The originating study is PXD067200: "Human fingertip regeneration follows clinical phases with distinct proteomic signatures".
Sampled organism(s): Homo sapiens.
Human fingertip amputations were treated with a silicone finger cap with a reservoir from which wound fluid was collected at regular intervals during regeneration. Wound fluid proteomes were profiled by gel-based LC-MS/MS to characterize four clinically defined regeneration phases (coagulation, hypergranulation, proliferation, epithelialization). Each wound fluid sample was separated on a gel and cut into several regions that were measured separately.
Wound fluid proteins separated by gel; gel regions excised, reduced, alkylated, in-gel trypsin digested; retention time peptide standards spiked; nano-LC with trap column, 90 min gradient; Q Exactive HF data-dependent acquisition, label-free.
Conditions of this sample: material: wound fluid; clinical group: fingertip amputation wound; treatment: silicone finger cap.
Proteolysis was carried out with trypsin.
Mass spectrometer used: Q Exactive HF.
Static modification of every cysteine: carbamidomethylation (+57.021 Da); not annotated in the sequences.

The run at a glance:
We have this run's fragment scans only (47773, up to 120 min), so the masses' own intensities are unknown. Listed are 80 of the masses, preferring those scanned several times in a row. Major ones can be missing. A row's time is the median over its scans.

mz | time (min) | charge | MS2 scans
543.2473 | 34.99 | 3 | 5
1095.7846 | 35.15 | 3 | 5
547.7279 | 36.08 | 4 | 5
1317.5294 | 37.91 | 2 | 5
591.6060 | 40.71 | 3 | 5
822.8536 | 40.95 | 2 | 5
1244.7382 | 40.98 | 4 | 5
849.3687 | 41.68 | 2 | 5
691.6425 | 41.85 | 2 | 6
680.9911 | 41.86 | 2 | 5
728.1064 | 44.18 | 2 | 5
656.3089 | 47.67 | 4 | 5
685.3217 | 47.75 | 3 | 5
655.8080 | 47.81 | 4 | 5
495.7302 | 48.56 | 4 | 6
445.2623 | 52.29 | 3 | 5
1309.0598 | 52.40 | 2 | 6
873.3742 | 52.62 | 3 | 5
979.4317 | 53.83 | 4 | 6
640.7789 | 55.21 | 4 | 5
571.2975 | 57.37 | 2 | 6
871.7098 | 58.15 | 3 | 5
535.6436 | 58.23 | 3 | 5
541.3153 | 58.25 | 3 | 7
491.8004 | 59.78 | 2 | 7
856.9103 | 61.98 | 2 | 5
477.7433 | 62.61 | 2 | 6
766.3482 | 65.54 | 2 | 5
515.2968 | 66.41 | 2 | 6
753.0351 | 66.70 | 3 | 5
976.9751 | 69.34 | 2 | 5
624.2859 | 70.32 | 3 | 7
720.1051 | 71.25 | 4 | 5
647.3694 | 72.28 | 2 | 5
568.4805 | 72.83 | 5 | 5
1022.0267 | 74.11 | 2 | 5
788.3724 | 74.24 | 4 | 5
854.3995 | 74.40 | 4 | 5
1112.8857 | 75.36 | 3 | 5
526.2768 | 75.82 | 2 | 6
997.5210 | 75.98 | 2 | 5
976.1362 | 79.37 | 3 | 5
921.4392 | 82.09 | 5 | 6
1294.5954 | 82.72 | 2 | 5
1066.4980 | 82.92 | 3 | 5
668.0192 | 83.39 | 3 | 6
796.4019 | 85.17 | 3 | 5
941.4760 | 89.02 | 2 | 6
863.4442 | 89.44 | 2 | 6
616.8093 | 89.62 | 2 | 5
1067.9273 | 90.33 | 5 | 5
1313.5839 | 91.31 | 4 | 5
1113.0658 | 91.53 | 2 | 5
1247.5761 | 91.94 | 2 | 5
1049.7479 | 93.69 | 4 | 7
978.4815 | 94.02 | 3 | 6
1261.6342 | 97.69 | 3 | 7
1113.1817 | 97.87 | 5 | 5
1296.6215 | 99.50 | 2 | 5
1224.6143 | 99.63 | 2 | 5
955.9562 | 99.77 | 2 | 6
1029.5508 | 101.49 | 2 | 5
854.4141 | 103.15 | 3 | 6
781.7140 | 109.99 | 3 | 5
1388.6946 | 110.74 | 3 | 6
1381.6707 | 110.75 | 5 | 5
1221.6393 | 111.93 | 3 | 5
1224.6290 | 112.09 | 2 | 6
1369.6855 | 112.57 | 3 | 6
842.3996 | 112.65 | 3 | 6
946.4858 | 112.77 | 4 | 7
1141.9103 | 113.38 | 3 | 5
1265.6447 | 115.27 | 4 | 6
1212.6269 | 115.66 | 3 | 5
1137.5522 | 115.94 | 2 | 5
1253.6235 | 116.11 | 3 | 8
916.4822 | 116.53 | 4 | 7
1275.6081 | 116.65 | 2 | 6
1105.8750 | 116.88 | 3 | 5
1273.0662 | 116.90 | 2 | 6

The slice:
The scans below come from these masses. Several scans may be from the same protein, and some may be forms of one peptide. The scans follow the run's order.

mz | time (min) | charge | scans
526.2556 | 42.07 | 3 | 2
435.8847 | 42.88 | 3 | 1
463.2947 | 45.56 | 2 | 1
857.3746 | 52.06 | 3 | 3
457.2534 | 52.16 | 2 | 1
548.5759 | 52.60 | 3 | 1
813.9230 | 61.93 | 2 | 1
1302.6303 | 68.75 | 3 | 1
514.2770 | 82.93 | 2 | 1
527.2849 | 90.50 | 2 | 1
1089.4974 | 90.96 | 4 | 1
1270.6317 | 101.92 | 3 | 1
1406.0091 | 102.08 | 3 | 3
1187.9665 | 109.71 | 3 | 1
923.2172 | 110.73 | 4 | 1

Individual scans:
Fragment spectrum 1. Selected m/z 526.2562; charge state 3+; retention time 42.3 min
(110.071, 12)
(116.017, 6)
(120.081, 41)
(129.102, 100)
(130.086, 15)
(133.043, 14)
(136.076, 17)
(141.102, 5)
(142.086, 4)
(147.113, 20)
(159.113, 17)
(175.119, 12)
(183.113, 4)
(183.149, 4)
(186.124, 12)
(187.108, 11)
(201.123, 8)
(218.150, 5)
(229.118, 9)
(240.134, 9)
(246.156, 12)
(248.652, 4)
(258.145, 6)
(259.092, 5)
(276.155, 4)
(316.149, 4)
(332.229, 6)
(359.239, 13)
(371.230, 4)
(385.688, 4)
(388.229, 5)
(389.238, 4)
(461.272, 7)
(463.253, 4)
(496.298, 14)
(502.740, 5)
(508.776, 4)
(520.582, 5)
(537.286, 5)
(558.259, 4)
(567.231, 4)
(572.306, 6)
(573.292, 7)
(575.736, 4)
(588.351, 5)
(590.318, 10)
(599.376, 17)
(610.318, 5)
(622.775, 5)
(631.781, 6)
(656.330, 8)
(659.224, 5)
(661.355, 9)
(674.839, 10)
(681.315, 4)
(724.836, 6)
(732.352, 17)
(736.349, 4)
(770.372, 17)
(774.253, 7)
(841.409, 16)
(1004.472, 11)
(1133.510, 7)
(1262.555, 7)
Proposed sequence: KDVPDSQQ[Deamidated]HPAPEK (0.35) / LSRSDPHRCSFSK (0.15) / another sequence or form (0.50)
Another sequence also explains some of the peaks.
Labelled peaks (best match):
147.113  y1
276.155  y2
187.108  y3^2
724.836  y13^2
770.372  b7
385.688  b7^2
1133.510  b10
129.102  y1-H2O
130.086  y1-NH3
258.145  y2-H2O
1004.472  y9-H2O
502.740  y9-H2O^2
558.259  b10-H2O^2
520.582  prec-NH3^3
110.071  H immonium

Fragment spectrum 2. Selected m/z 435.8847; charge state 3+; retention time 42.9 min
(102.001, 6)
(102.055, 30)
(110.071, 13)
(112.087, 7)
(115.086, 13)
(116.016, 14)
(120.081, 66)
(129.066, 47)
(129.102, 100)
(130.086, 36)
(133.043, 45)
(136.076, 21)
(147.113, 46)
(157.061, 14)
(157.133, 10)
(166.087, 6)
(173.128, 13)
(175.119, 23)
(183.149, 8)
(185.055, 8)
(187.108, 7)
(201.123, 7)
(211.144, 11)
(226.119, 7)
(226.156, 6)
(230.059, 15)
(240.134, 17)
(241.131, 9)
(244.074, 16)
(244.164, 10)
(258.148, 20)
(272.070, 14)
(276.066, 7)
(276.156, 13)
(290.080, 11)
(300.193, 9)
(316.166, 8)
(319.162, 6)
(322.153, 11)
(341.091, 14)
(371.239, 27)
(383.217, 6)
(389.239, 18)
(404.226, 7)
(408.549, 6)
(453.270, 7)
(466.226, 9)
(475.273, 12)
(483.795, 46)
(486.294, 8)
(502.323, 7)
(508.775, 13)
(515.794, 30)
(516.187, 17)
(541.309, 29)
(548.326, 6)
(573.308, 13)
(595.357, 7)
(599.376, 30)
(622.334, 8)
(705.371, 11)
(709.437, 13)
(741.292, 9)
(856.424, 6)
Proposed sequence: CDTRPQLLM[Oxidation]R (0.90)
Labelled peaks:
175.119  y1
322.153  y2
548.326  y4
515.794  y8^2
573.308  y9^2
276.066  b2
371.239  y3-CH4SO
709.437  y6-CH4SO
483.795  y8-CH4SO^2
541.309  y9-CH4SO^2
516.187  b4-NH3
741.292  b6-NH3
133.043  a1
112.087  R-NH3 immonium

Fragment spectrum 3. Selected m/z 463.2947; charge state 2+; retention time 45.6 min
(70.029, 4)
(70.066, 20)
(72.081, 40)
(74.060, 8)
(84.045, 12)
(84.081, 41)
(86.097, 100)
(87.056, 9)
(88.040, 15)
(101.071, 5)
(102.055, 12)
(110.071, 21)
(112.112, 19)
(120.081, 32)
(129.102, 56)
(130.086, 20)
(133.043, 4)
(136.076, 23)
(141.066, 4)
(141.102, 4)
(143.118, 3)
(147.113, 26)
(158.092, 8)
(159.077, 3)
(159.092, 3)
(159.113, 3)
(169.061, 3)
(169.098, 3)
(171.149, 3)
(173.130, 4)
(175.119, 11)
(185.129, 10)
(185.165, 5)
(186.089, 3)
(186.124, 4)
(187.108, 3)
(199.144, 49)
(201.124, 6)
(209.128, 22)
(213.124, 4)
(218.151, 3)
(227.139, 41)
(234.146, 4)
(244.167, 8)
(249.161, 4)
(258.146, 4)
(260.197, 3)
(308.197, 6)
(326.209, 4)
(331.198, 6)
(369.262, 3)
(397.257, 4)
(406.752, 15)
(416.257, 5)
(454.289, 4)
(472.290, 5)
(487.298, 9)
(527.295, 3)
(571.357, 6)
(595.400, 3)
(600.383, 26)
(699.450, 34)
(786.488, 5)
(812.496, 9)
Proposed sequence: [Delta:H(2)C(2)]-ISVIRPSK (0.55) / another sequence or form (0.45)
Labelled peaks:
147.113  y1
234.146  y2
331.198  y3
487.298  y4
600.383  y5
699.450  y6
786.488  y7
227.139  b2
326.209  b3
595.400  b5
129.102  y1-H2O
130.086  y1-NH3
209.128  b2-H2O
308.197  b3-H2O
112.112  a1
199.144  a2
454.289  prec-H2O^2
159.113  int. SV-CO
169.098  int. SV-H2O
187.108  int. SV
369.262  int. VIR
70.066  P immonium
72.081  V immonium
84.081  K-NH3 immonium
86.097  L/I immonium

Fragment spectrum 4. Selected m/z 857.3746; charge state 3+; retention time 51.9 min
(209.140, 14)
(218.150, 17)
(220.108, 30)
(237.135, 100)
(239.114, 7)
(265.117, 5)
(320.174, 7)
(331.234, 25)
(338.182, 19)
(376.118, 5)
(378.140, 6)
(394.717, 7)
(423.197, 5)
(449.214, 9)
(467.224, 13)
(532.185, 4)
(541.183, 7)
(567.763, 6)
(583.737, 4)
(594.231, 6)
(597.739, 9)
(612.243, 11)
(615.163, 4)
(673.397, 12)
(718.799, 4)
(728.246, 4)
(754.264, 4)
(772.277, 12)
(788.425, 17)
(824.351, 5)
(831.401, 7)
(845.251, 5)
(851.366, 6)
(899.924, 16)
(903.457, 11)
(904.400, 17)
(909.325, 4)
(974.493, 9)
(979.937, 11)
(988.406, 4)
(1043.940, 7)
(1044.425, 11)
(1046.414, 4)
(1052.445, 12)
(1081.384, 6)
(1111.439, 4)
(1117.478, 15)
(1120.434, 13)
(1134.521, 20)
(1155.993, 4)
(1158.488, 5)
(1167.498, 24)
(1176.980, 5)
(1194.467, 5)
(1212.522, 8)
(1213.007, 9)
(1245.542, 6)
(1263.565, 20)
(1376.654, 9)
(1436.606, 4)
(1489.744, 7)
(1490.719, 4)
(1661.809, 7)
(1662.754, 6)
Proposed sequence: unidentified

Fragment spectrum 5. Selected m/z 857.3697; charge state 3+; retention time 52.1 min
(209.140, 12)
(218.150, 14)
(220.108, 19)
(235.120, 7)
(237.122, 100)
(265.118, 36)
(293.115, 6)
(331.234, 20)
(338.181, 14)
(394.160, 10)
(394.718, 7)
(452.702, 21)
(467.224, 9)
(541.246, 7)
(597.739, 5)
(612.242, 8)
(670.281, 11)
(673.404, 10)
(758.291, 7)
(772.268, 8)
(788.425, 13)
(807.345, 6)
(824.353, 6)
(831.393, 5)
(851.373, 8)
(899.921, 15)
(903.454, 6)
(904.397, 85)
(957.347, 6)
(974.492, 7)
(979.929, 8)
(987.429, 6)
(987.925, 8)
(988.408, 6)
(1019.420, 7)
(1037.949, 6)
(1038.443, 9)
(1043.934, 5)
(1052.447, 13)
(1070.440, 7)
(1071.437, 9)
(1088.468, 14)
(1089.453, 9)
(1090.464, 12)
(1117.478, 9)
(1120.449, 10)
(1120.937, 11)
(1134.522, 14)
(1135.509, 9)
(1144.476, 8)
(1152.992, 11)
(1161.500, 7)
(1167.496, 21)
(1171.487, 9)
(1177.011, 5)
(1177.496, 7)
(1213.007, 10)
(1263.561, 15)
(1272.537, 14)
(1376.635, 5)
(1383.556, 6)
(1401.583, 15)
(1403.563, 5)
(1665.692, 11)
Proposed sequence: unknown

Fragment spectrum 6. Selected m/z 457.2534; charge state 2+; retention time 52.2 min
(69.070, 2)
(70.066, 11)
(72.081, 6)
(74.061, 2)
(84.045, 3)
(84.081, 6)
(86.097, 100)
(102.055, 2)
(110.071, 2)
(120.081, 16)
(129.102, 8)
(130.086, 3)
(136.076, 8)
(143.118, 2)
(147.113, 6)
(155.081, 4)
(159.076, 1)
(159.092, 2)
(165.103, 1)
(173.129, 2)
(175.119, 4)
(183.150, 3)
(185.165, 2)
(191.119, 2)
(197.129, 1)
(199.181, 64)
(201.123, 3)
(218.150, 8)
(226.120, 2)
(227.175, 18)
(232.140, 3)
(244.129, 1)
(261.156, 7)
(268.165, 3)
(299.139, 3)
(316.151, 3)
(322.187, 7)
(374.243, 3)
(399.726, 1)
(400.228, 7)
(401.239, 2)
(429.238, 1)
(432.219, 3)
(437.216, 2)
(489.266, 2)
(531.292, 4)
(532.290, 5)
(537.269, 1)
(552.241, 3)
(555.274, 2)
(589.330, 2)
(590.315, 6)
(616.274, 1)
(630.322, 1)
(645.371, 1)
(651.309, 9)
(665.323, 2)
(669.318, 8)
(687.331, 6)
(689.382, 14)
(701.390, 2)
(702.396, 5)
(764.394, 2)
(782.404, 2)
Proposed sequence: [Gln->pyro-Glu]-QLSLDINK (0.99)
Labelled peaks:
147.113  y1
261.156  y2
374.243  y3
489.266  y4
689.382  y6
129.102  y1-H2O
130.086  y1-NH3
244.129  y2-NH3
84.045  a1
197.129  a2
316.151  int. SLD
84.081  K-NH3 immonium
86.097  L/I immonium

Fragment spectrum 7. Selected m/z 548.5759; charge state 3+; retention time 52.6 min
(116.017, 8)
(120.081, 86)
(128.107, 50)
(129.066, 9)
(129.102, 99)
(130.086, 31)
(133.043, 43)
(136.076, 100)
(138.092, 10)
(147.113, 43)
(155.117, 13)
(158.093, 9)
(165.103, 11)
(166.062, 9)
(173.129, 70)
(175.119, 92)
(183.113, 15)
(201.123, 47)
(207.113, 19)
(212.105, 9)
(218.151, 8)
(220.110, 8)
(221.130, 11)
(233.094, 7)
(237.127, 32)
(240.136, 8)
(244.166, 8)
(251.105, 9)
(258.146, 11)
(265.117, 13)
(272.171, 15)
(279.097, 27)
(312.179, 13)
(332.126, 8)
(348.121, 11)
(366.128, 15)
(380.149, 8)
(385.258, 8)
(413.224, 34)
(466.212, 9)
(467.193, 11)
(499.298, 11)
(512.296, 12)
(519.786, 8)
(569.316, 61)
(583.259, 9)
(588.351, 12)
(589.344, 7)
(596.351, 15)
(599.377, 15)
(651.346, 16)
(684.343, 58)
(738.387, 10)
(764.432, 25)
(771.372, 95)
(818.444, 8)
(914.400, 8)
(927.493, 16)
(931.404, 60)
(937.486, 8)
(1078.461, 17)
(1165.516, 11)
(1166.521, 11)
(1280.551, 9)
Proposed sequence: VTYDSFCSN[Deamidated]GVTHR (0.99)
Labelled peaks:
175.119  y1
312.179  y2
413.224  y3
207.113  y3^2
512.296  y4
569.316  y5
684.343  y6
771.372  y7
931.404  y8
466.212  y8^2
1078.461  y9
1165.516  y10
583.259  y10^2
1280.551  y11
201.123  b2
158.093  y1-NH3
183.113  b2-H2O
173.129  a2
240.136  int. GVT-H2O
251.105  int. YD-CO
258.146  int. GVT
265.117  int. TY
279.097  int. YD
348.121  int. YDS-H2O
366.128  int. YDS
380.149  int. TYD
120.081  F immonium
133.043  C(cam) immonium
136.076  Y immonium
1166.521  y10 isotope

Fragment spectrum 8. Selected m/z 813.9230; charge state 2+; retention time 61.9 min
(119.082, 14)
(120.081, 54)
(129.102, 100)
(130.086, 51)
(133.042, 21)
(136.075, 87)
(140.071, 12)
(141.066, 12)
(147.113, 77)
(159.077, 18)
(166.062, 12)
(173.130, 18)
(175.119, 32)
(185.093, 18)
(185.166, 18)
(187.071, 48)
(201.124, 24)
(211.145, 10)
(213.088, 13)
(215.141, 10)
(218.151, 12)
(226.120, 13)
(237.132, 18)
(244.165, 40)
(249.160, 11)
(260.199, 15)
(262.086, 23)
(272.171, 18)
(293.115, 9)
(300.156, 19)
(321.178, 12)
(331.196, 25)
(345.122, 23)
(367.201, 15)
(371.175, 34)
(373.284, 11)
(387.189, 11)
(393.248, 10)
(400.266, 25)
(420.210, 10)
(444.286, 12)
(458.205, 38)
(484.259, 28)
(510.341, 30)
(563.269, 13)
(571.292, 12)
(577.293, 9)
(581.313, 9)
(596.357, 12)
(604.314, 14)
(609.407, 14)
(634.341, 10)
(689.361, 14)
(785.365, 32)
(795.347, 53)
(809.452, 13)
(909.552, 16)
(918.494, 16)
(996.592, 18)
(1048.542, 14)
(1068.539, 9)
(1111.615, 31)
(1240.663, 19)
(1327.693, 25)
Proposed sequence: GELSEDSSNVVHLIK (0.99)
Labelled peaks:
147.113  y1
260.199  y2
373.284  y3
510.341  y4
609.407  y5
909.552  y8
996.592  y9
1111.615  y10
1240.663  y11
1327.693  y12
187.071  b2
300.156  b3
387.189  b4
129.102  y1-H2O
130.086  y1-NH3
159.077  a2

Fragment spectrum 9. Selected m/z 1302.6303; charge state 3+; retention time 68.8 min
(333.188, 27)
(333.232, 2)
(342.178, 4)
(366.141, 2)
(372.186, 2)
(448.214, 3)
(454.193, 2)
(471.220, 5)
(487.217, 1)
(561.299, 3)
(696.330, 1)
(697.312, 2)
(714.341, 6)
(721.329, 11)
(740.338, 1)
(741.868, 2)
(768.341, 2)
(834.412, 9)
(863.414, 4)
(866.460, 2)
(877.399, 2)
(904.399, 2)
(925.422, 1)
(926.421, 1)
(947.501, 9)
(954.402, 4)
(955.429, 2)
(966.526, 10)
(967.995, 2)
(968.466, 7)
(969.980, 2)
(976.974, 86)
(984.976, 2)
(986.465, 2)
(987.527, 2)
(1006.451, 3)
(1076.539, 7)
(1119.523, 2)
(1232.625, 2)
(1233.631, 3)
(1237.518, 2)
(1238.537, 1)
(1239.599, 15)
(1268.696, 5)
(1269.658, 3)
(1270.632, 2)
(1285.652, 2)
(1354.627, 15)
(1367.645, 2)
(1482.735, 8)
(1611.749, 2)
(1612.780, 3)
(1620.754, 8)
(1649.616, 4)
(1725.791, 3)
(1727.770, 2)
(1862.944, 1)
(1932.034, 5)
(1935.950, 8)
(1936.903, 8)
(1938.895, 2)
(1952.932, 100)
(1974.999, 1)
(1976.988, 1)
Proposed sequence: none found

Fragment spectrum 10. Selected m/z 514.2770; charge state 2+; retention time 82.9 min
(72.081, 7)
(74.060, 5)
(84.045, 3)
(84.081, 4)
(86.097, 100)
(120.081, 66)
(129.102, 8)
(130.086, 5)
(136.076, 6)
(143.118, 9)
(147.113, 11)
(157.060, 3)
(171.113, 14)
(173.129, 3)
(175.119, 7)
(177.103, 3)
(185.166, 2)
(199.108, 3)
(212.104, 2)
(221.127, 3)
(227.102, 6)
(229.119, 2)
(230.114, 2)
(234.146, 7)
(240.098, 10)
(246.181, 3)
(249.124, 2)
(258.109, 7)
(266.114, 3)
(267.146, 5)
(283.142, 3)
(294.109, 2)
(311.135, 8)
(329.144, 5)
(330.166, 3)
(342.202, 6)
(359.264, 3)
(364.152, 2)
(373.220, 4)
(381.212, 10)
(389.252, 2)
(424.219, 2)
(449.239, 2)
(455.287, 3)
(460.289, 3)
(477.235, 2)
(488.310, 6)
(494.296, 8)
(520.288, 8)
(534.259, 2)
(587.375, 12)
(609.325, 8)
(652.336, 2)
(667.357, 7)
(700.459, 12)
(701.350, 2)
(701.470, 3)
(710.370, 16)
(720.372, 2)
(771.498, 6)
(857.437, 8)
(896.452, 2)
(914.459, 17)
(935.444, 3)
Proposed sequence: LGFTDLFSK (0.99)
Labelled peaks:
147.113  y1
234.146  y2
381.212  y3
494.296  y4
609.325  y5
710.370  y6
857.437  y7
914.459  y8
171.113  b2
534.259  b5
129.102  y1-H2O
130.086  y1-NH3
896.452  y8-H2O
143.118  a2
221.127  int. FT-CO
229.119  int. DL
249.124  int. FT
330.166  int. TDL
364.152  int. FTD
477.235  int. FTDL
74.060  T immonium
84.081  K-NH3 immonium
86.097  L/I immonium
120.081  F immonium

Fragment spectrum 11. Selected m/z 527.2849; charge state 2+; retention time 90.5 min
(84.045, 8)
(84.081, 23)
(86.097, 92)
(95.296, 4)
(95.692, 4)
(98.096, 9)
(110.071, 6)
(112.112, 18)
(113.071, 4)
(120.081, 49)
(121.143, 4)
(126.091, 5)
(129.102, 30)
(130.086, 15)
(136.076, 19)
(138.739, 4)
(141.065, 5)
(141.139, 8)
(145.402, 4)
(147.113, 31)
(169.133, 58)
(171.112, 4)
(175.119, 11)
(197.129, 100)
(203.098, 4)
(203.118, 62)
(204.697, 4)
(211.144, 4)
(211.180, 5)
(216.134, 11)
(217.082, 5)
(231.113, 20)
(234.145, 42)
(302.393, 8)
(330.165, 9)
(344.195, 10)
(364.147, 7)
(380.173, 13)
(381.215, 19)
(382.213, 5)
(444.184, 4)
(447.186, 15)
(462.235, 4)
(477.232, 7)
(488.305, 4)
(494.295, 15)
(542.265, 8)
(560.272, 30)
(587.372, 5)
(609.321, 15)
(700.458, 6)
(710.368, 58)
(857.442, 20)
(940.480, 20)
Compared with scan 10, the neutral mass is about 26.02 Da heavier. Shared peaks include that scan's y1, y2, y3, y4, y5, y6 and y7. Moved by the same mass: scan 10's b2 to 197.129, b5 to 560.272.
Proposed sequence: [Delta:H(2)C(2)]-LGFTDLFSK (0.70) / another sequence or form (0.30)
Labelled peaks:
147.113  y1
234.145  y2
381.215  y3
494.295  y4
609.321  y5
710.368  y6
857.442  y7
197.129  b2
344.195  b3
560.272  b5
129.102  y1-H2O
130.086  y1-NH3
216.134  y2-H2O
542.265  b5-H2O
112.112  a1
169.133  a2
217.082  int. TD
330.165  int. TDL
364.147  int. FTD
477.232  int. FTDL
84.081  K-NH3 immonium
86.097  L/I immonium
120.081  F immonium

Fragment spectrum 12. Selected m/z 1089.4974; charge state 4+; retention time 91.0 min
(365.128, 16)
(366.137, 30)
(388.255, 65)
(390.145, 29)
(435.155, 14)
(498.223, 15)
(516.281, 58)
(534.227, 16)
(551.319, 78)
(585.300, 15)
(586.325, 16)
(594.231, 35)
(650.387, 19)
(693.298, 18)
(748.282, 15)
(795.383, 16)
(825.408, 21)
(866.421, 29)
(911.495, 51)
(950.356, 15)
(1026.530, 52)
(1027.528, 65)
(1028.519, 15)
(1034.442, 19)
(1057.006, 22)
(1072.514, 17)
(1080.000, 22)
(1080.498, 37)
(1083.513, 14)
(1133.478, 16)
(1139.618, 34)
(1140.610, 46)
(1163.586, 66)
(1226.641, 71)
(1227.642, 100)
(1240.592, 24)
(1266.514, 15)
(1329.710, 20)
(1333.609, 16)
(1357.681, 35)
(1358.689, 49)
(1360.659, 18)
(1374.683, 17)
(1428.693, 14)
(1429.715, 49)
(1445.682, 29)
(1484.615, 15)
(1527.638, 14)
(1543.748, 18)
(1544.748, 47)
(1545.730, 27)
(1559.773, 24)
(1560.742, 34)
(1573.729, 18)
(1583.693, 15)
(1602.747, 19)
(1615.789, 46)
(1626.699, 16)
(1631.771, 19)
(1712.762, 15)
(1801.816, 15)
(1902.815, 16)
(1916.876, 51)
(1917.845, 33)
Proposed sequence: none found

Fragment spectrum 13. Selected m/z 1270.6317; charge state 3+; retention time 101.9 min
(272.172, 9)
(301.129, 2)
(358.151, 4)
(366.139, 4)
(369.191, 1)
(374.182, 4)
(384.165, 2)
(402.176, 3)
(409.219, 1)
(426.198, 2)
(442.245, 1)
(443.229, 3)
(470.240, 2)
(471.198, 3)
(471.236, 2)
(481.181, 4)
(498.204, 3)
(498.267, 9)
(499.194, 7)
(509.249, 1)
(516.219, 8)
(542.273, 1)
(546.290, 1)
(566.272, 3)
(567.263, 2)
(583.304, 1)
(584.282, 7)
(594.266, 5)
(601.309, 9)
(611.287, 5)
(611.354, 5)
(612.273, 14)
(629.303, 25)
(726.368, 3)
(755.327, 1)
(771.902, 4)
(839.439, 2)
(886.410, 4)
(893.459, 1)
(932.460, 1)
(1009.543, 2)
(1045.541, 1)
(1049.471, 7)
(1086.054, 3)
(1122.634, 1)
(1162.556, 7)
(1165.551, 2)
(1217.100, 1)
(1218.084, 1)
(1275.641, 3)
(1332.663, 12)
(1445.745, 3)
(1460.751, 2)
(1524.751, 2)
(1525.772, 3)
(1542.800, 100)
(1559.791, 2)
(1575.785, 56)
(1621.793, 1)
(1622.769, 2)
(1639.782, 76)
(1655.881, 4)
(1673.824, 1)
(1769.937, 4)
Proposed sequence: not identified

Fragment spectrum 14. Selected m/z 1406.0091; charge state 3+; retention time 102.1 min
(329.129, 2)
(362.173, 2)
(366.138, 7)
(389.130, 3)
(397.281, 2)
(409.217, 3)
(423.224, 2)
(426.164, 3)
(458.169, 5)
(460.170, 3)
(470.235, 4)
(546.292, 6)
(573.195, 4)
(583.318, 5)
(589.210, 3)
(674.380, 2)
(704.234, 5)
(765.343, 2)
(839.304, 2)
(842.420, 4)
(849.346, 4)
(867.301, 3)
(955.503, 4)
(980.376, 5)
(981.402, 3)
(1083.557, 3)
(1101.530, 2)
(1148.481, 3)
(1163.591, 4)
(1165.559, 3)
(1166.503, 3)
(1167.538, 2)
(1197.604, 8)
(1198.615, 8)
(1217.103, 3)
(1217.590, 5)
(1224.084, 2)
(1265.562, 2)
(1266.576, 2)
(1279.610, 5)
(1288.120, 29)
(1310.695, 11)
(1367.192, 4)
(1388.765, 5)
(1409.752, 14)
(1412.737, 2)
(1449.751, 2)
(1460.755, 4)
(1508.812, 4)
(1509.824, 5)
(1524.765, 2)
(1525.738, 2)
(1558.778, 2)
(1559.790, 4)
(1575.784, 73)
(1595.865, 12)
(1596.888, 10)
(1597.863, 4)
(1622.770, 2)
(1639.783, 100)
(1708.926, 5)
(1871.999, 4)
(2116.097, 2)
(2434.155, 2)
Proposed sequence: TPAVDEISDSTSTPATTRVTTNPSDSGKCPN[Deamidated]VLNDPVNVR at M+2 (0.20) / TPAVDEISDSTSTPATTRVTTNPSDSGKCPNVLN[Deamidated]DPVNVR at M+2 (0.15) / TPAVDEISDSTSTPATTRVTTNPSDSGKCPNVLNDPVN[Deamidated]VR at M+2 (0.10) / ASAGGEDCESPAPEADRPHQRPFLIGVSGGTASGKSTVCEK at M+3 (0.10) / another sequence or form (0.45)
Labelled peaks (best match): no ion series assigned

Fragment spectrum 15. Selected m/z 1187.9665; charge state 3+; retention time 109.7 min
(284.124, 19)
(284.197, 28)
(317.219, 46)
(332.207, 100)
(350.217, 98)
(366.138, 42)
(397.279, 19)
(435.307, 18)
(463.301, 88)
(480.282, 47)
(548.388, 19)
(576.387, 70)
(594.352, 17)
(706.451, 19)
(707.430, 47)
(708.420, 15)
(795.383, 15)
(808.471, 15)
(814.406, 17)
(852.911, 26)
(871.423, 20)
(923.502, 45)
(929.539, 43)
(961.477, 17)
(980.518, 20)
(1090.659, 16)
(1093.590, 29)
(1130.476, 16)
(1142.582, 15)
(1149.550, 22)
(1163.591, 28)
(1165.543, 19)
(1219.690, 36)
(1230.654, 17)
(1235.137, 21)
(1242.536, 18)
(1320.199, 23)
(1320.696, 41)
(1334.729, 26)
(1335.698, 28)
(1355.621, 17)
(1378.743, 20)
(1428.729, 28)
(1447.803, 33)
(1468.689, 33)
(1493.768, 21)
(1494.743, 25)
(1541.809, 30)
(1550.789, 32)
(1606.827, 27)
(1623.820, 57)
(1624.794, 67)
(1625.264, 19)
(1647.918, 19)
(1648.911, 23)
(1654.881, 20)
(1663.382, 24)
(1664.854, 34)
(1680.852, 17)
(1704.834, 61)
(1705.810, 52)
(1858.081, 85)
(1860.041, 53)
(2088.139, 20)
Proposed sequence: HVIILMTDGLHNMGGDPITVIDEIRDLLYIGK (0.99)
Labelled peaks:
317.219  y3
480.282  y4
706.451  y6
1090.659  y9
1219.690  y10
1334.729  y11
1447.803  y12
1647.918  y14
1858.081  y16
929.539  y16^2
1235.137  y22^2
1320.199  y24^2
1493.768  y27^2
1606.827  y29^2
1663.382  y30^2
350.217  b3
463.301  b4
576.387  b5
707.430  b6
808.471  b7
923.502  b8
980.518  b9
1093.590  b10
1230.654  b11
1704.834  b16
852.911  b16^2
1428.729  b26^2
1541.809  b28^2
1654.881  y30-NH3^2
332.207  b3-H2O
1163.591  b22-NH3^2
435.307  a4
548.388  a5
1320.696  y24^2 isotope
1648.911  y14 isotope

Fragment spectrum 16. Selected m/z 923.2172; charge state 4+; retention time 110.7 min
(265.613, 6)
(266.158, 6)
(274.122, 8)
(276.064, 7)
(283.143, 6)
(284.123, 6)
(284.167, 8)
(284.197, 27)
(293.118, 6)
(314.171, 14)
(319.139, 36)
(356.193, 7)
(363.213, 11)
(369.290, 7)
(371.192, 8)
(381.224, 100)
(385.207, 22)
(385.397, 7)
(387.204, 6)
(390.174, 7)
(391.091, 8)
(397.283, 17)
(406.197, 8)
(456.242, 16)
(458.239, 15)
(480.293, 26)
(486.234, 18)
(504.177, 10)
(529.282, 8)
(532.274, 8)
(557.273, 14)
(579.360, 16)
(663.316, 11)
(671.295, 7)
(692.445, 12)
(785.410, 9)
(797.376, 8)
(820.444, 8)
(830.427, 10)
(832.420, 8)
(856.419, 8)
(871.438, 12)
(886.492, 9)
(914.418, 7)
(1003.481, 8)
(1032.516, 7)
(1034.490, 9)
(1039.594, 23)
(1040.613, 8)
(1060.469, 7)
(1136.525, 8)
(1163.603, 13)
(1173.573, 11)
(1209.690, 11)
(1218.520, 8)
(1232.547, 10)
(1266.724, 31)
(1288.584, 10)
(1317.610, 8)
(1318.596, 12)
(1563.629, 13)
Proposed sequence: GNFLAANDQELDCDILQLEYVGGISM[Oxidation]LIVVPHK at M+2 (0.90)
Labelled peaks:
284.167  y2
381.224  y3
480.293  y4
579.360  y5
692.445  y6
1039.594  y9
1209.690  y11
1266.724  y12
319.139  b3
1060.469  b10
1288.584  b12
1563.629  b14
266.158  y2-H2O
363.213  y3-H2O
820.444  y15-H2O^2
486.234  b5-NH3
557.273  b6-NH3
276.064  int. DC
371.192  int. QEL
391.091  int. DCD
406.197  int. LEY
504.177  int. LDCD

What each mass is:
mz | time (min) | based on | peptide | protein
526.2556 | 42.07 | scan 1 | KDVPDSQQ[Deamidated]HPAPEK (only a guess) | BRD4, if the peptide is right
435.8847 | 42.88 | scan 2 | CDTRPQLLM[Oxidation]R | ITGB2
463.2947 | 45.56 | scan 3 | [Delta:H(2)C(2)]-ISVIRPSK (uncertain) | CFB, if the peptide is right
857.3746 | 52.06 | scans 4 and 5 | not assigned | -
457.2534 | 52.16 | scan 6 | [Gln->pyro-Glu]-QLSLDINK | BRD4 (or a close relative)
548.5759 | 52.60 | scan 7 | VTYDSFCSN[Deamidated]GVTHR | ITGB2
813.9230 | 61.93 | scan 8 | GELSEDSSNVVHLIK | ITGB2
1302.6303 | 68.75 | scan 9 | not assigned | -
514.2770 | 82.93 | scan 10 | LGFTDLFSK | SERPINA4
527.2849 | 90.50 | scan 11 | [Delta:H(2)C(2)]-LGFTDLFSK (uncertain) | SERPINA4, if the peptide is right
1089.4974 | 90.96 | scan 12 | not assigned | -
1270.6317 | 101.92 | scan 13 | not assigned | -
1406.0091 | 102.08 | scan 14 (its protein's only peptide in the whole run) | TPAVDEISDSTSTPATTRVTTNPSDSGKCPN[Deamidated]VLNDPVNVR at M+2 (only a guess) | SI, if the peptide is right (rests on one peptide)
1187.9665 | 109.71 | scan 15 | HVIILMTDGLHNMGGDPITVIDEIRDLLYIGK | CFB
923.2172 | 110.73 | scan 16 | GNFLAANDQELDCDILQLEYVGGISM[Oxidation]LIVVPHK at M+2 | SERPIND1

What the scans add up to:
- Scans 2, 7 and 8: 3 peptides of Integrin beta-2 (ITGB2, P05107). These scans cover residues 62-71, 343-357 and 380-393 of its 769 residues.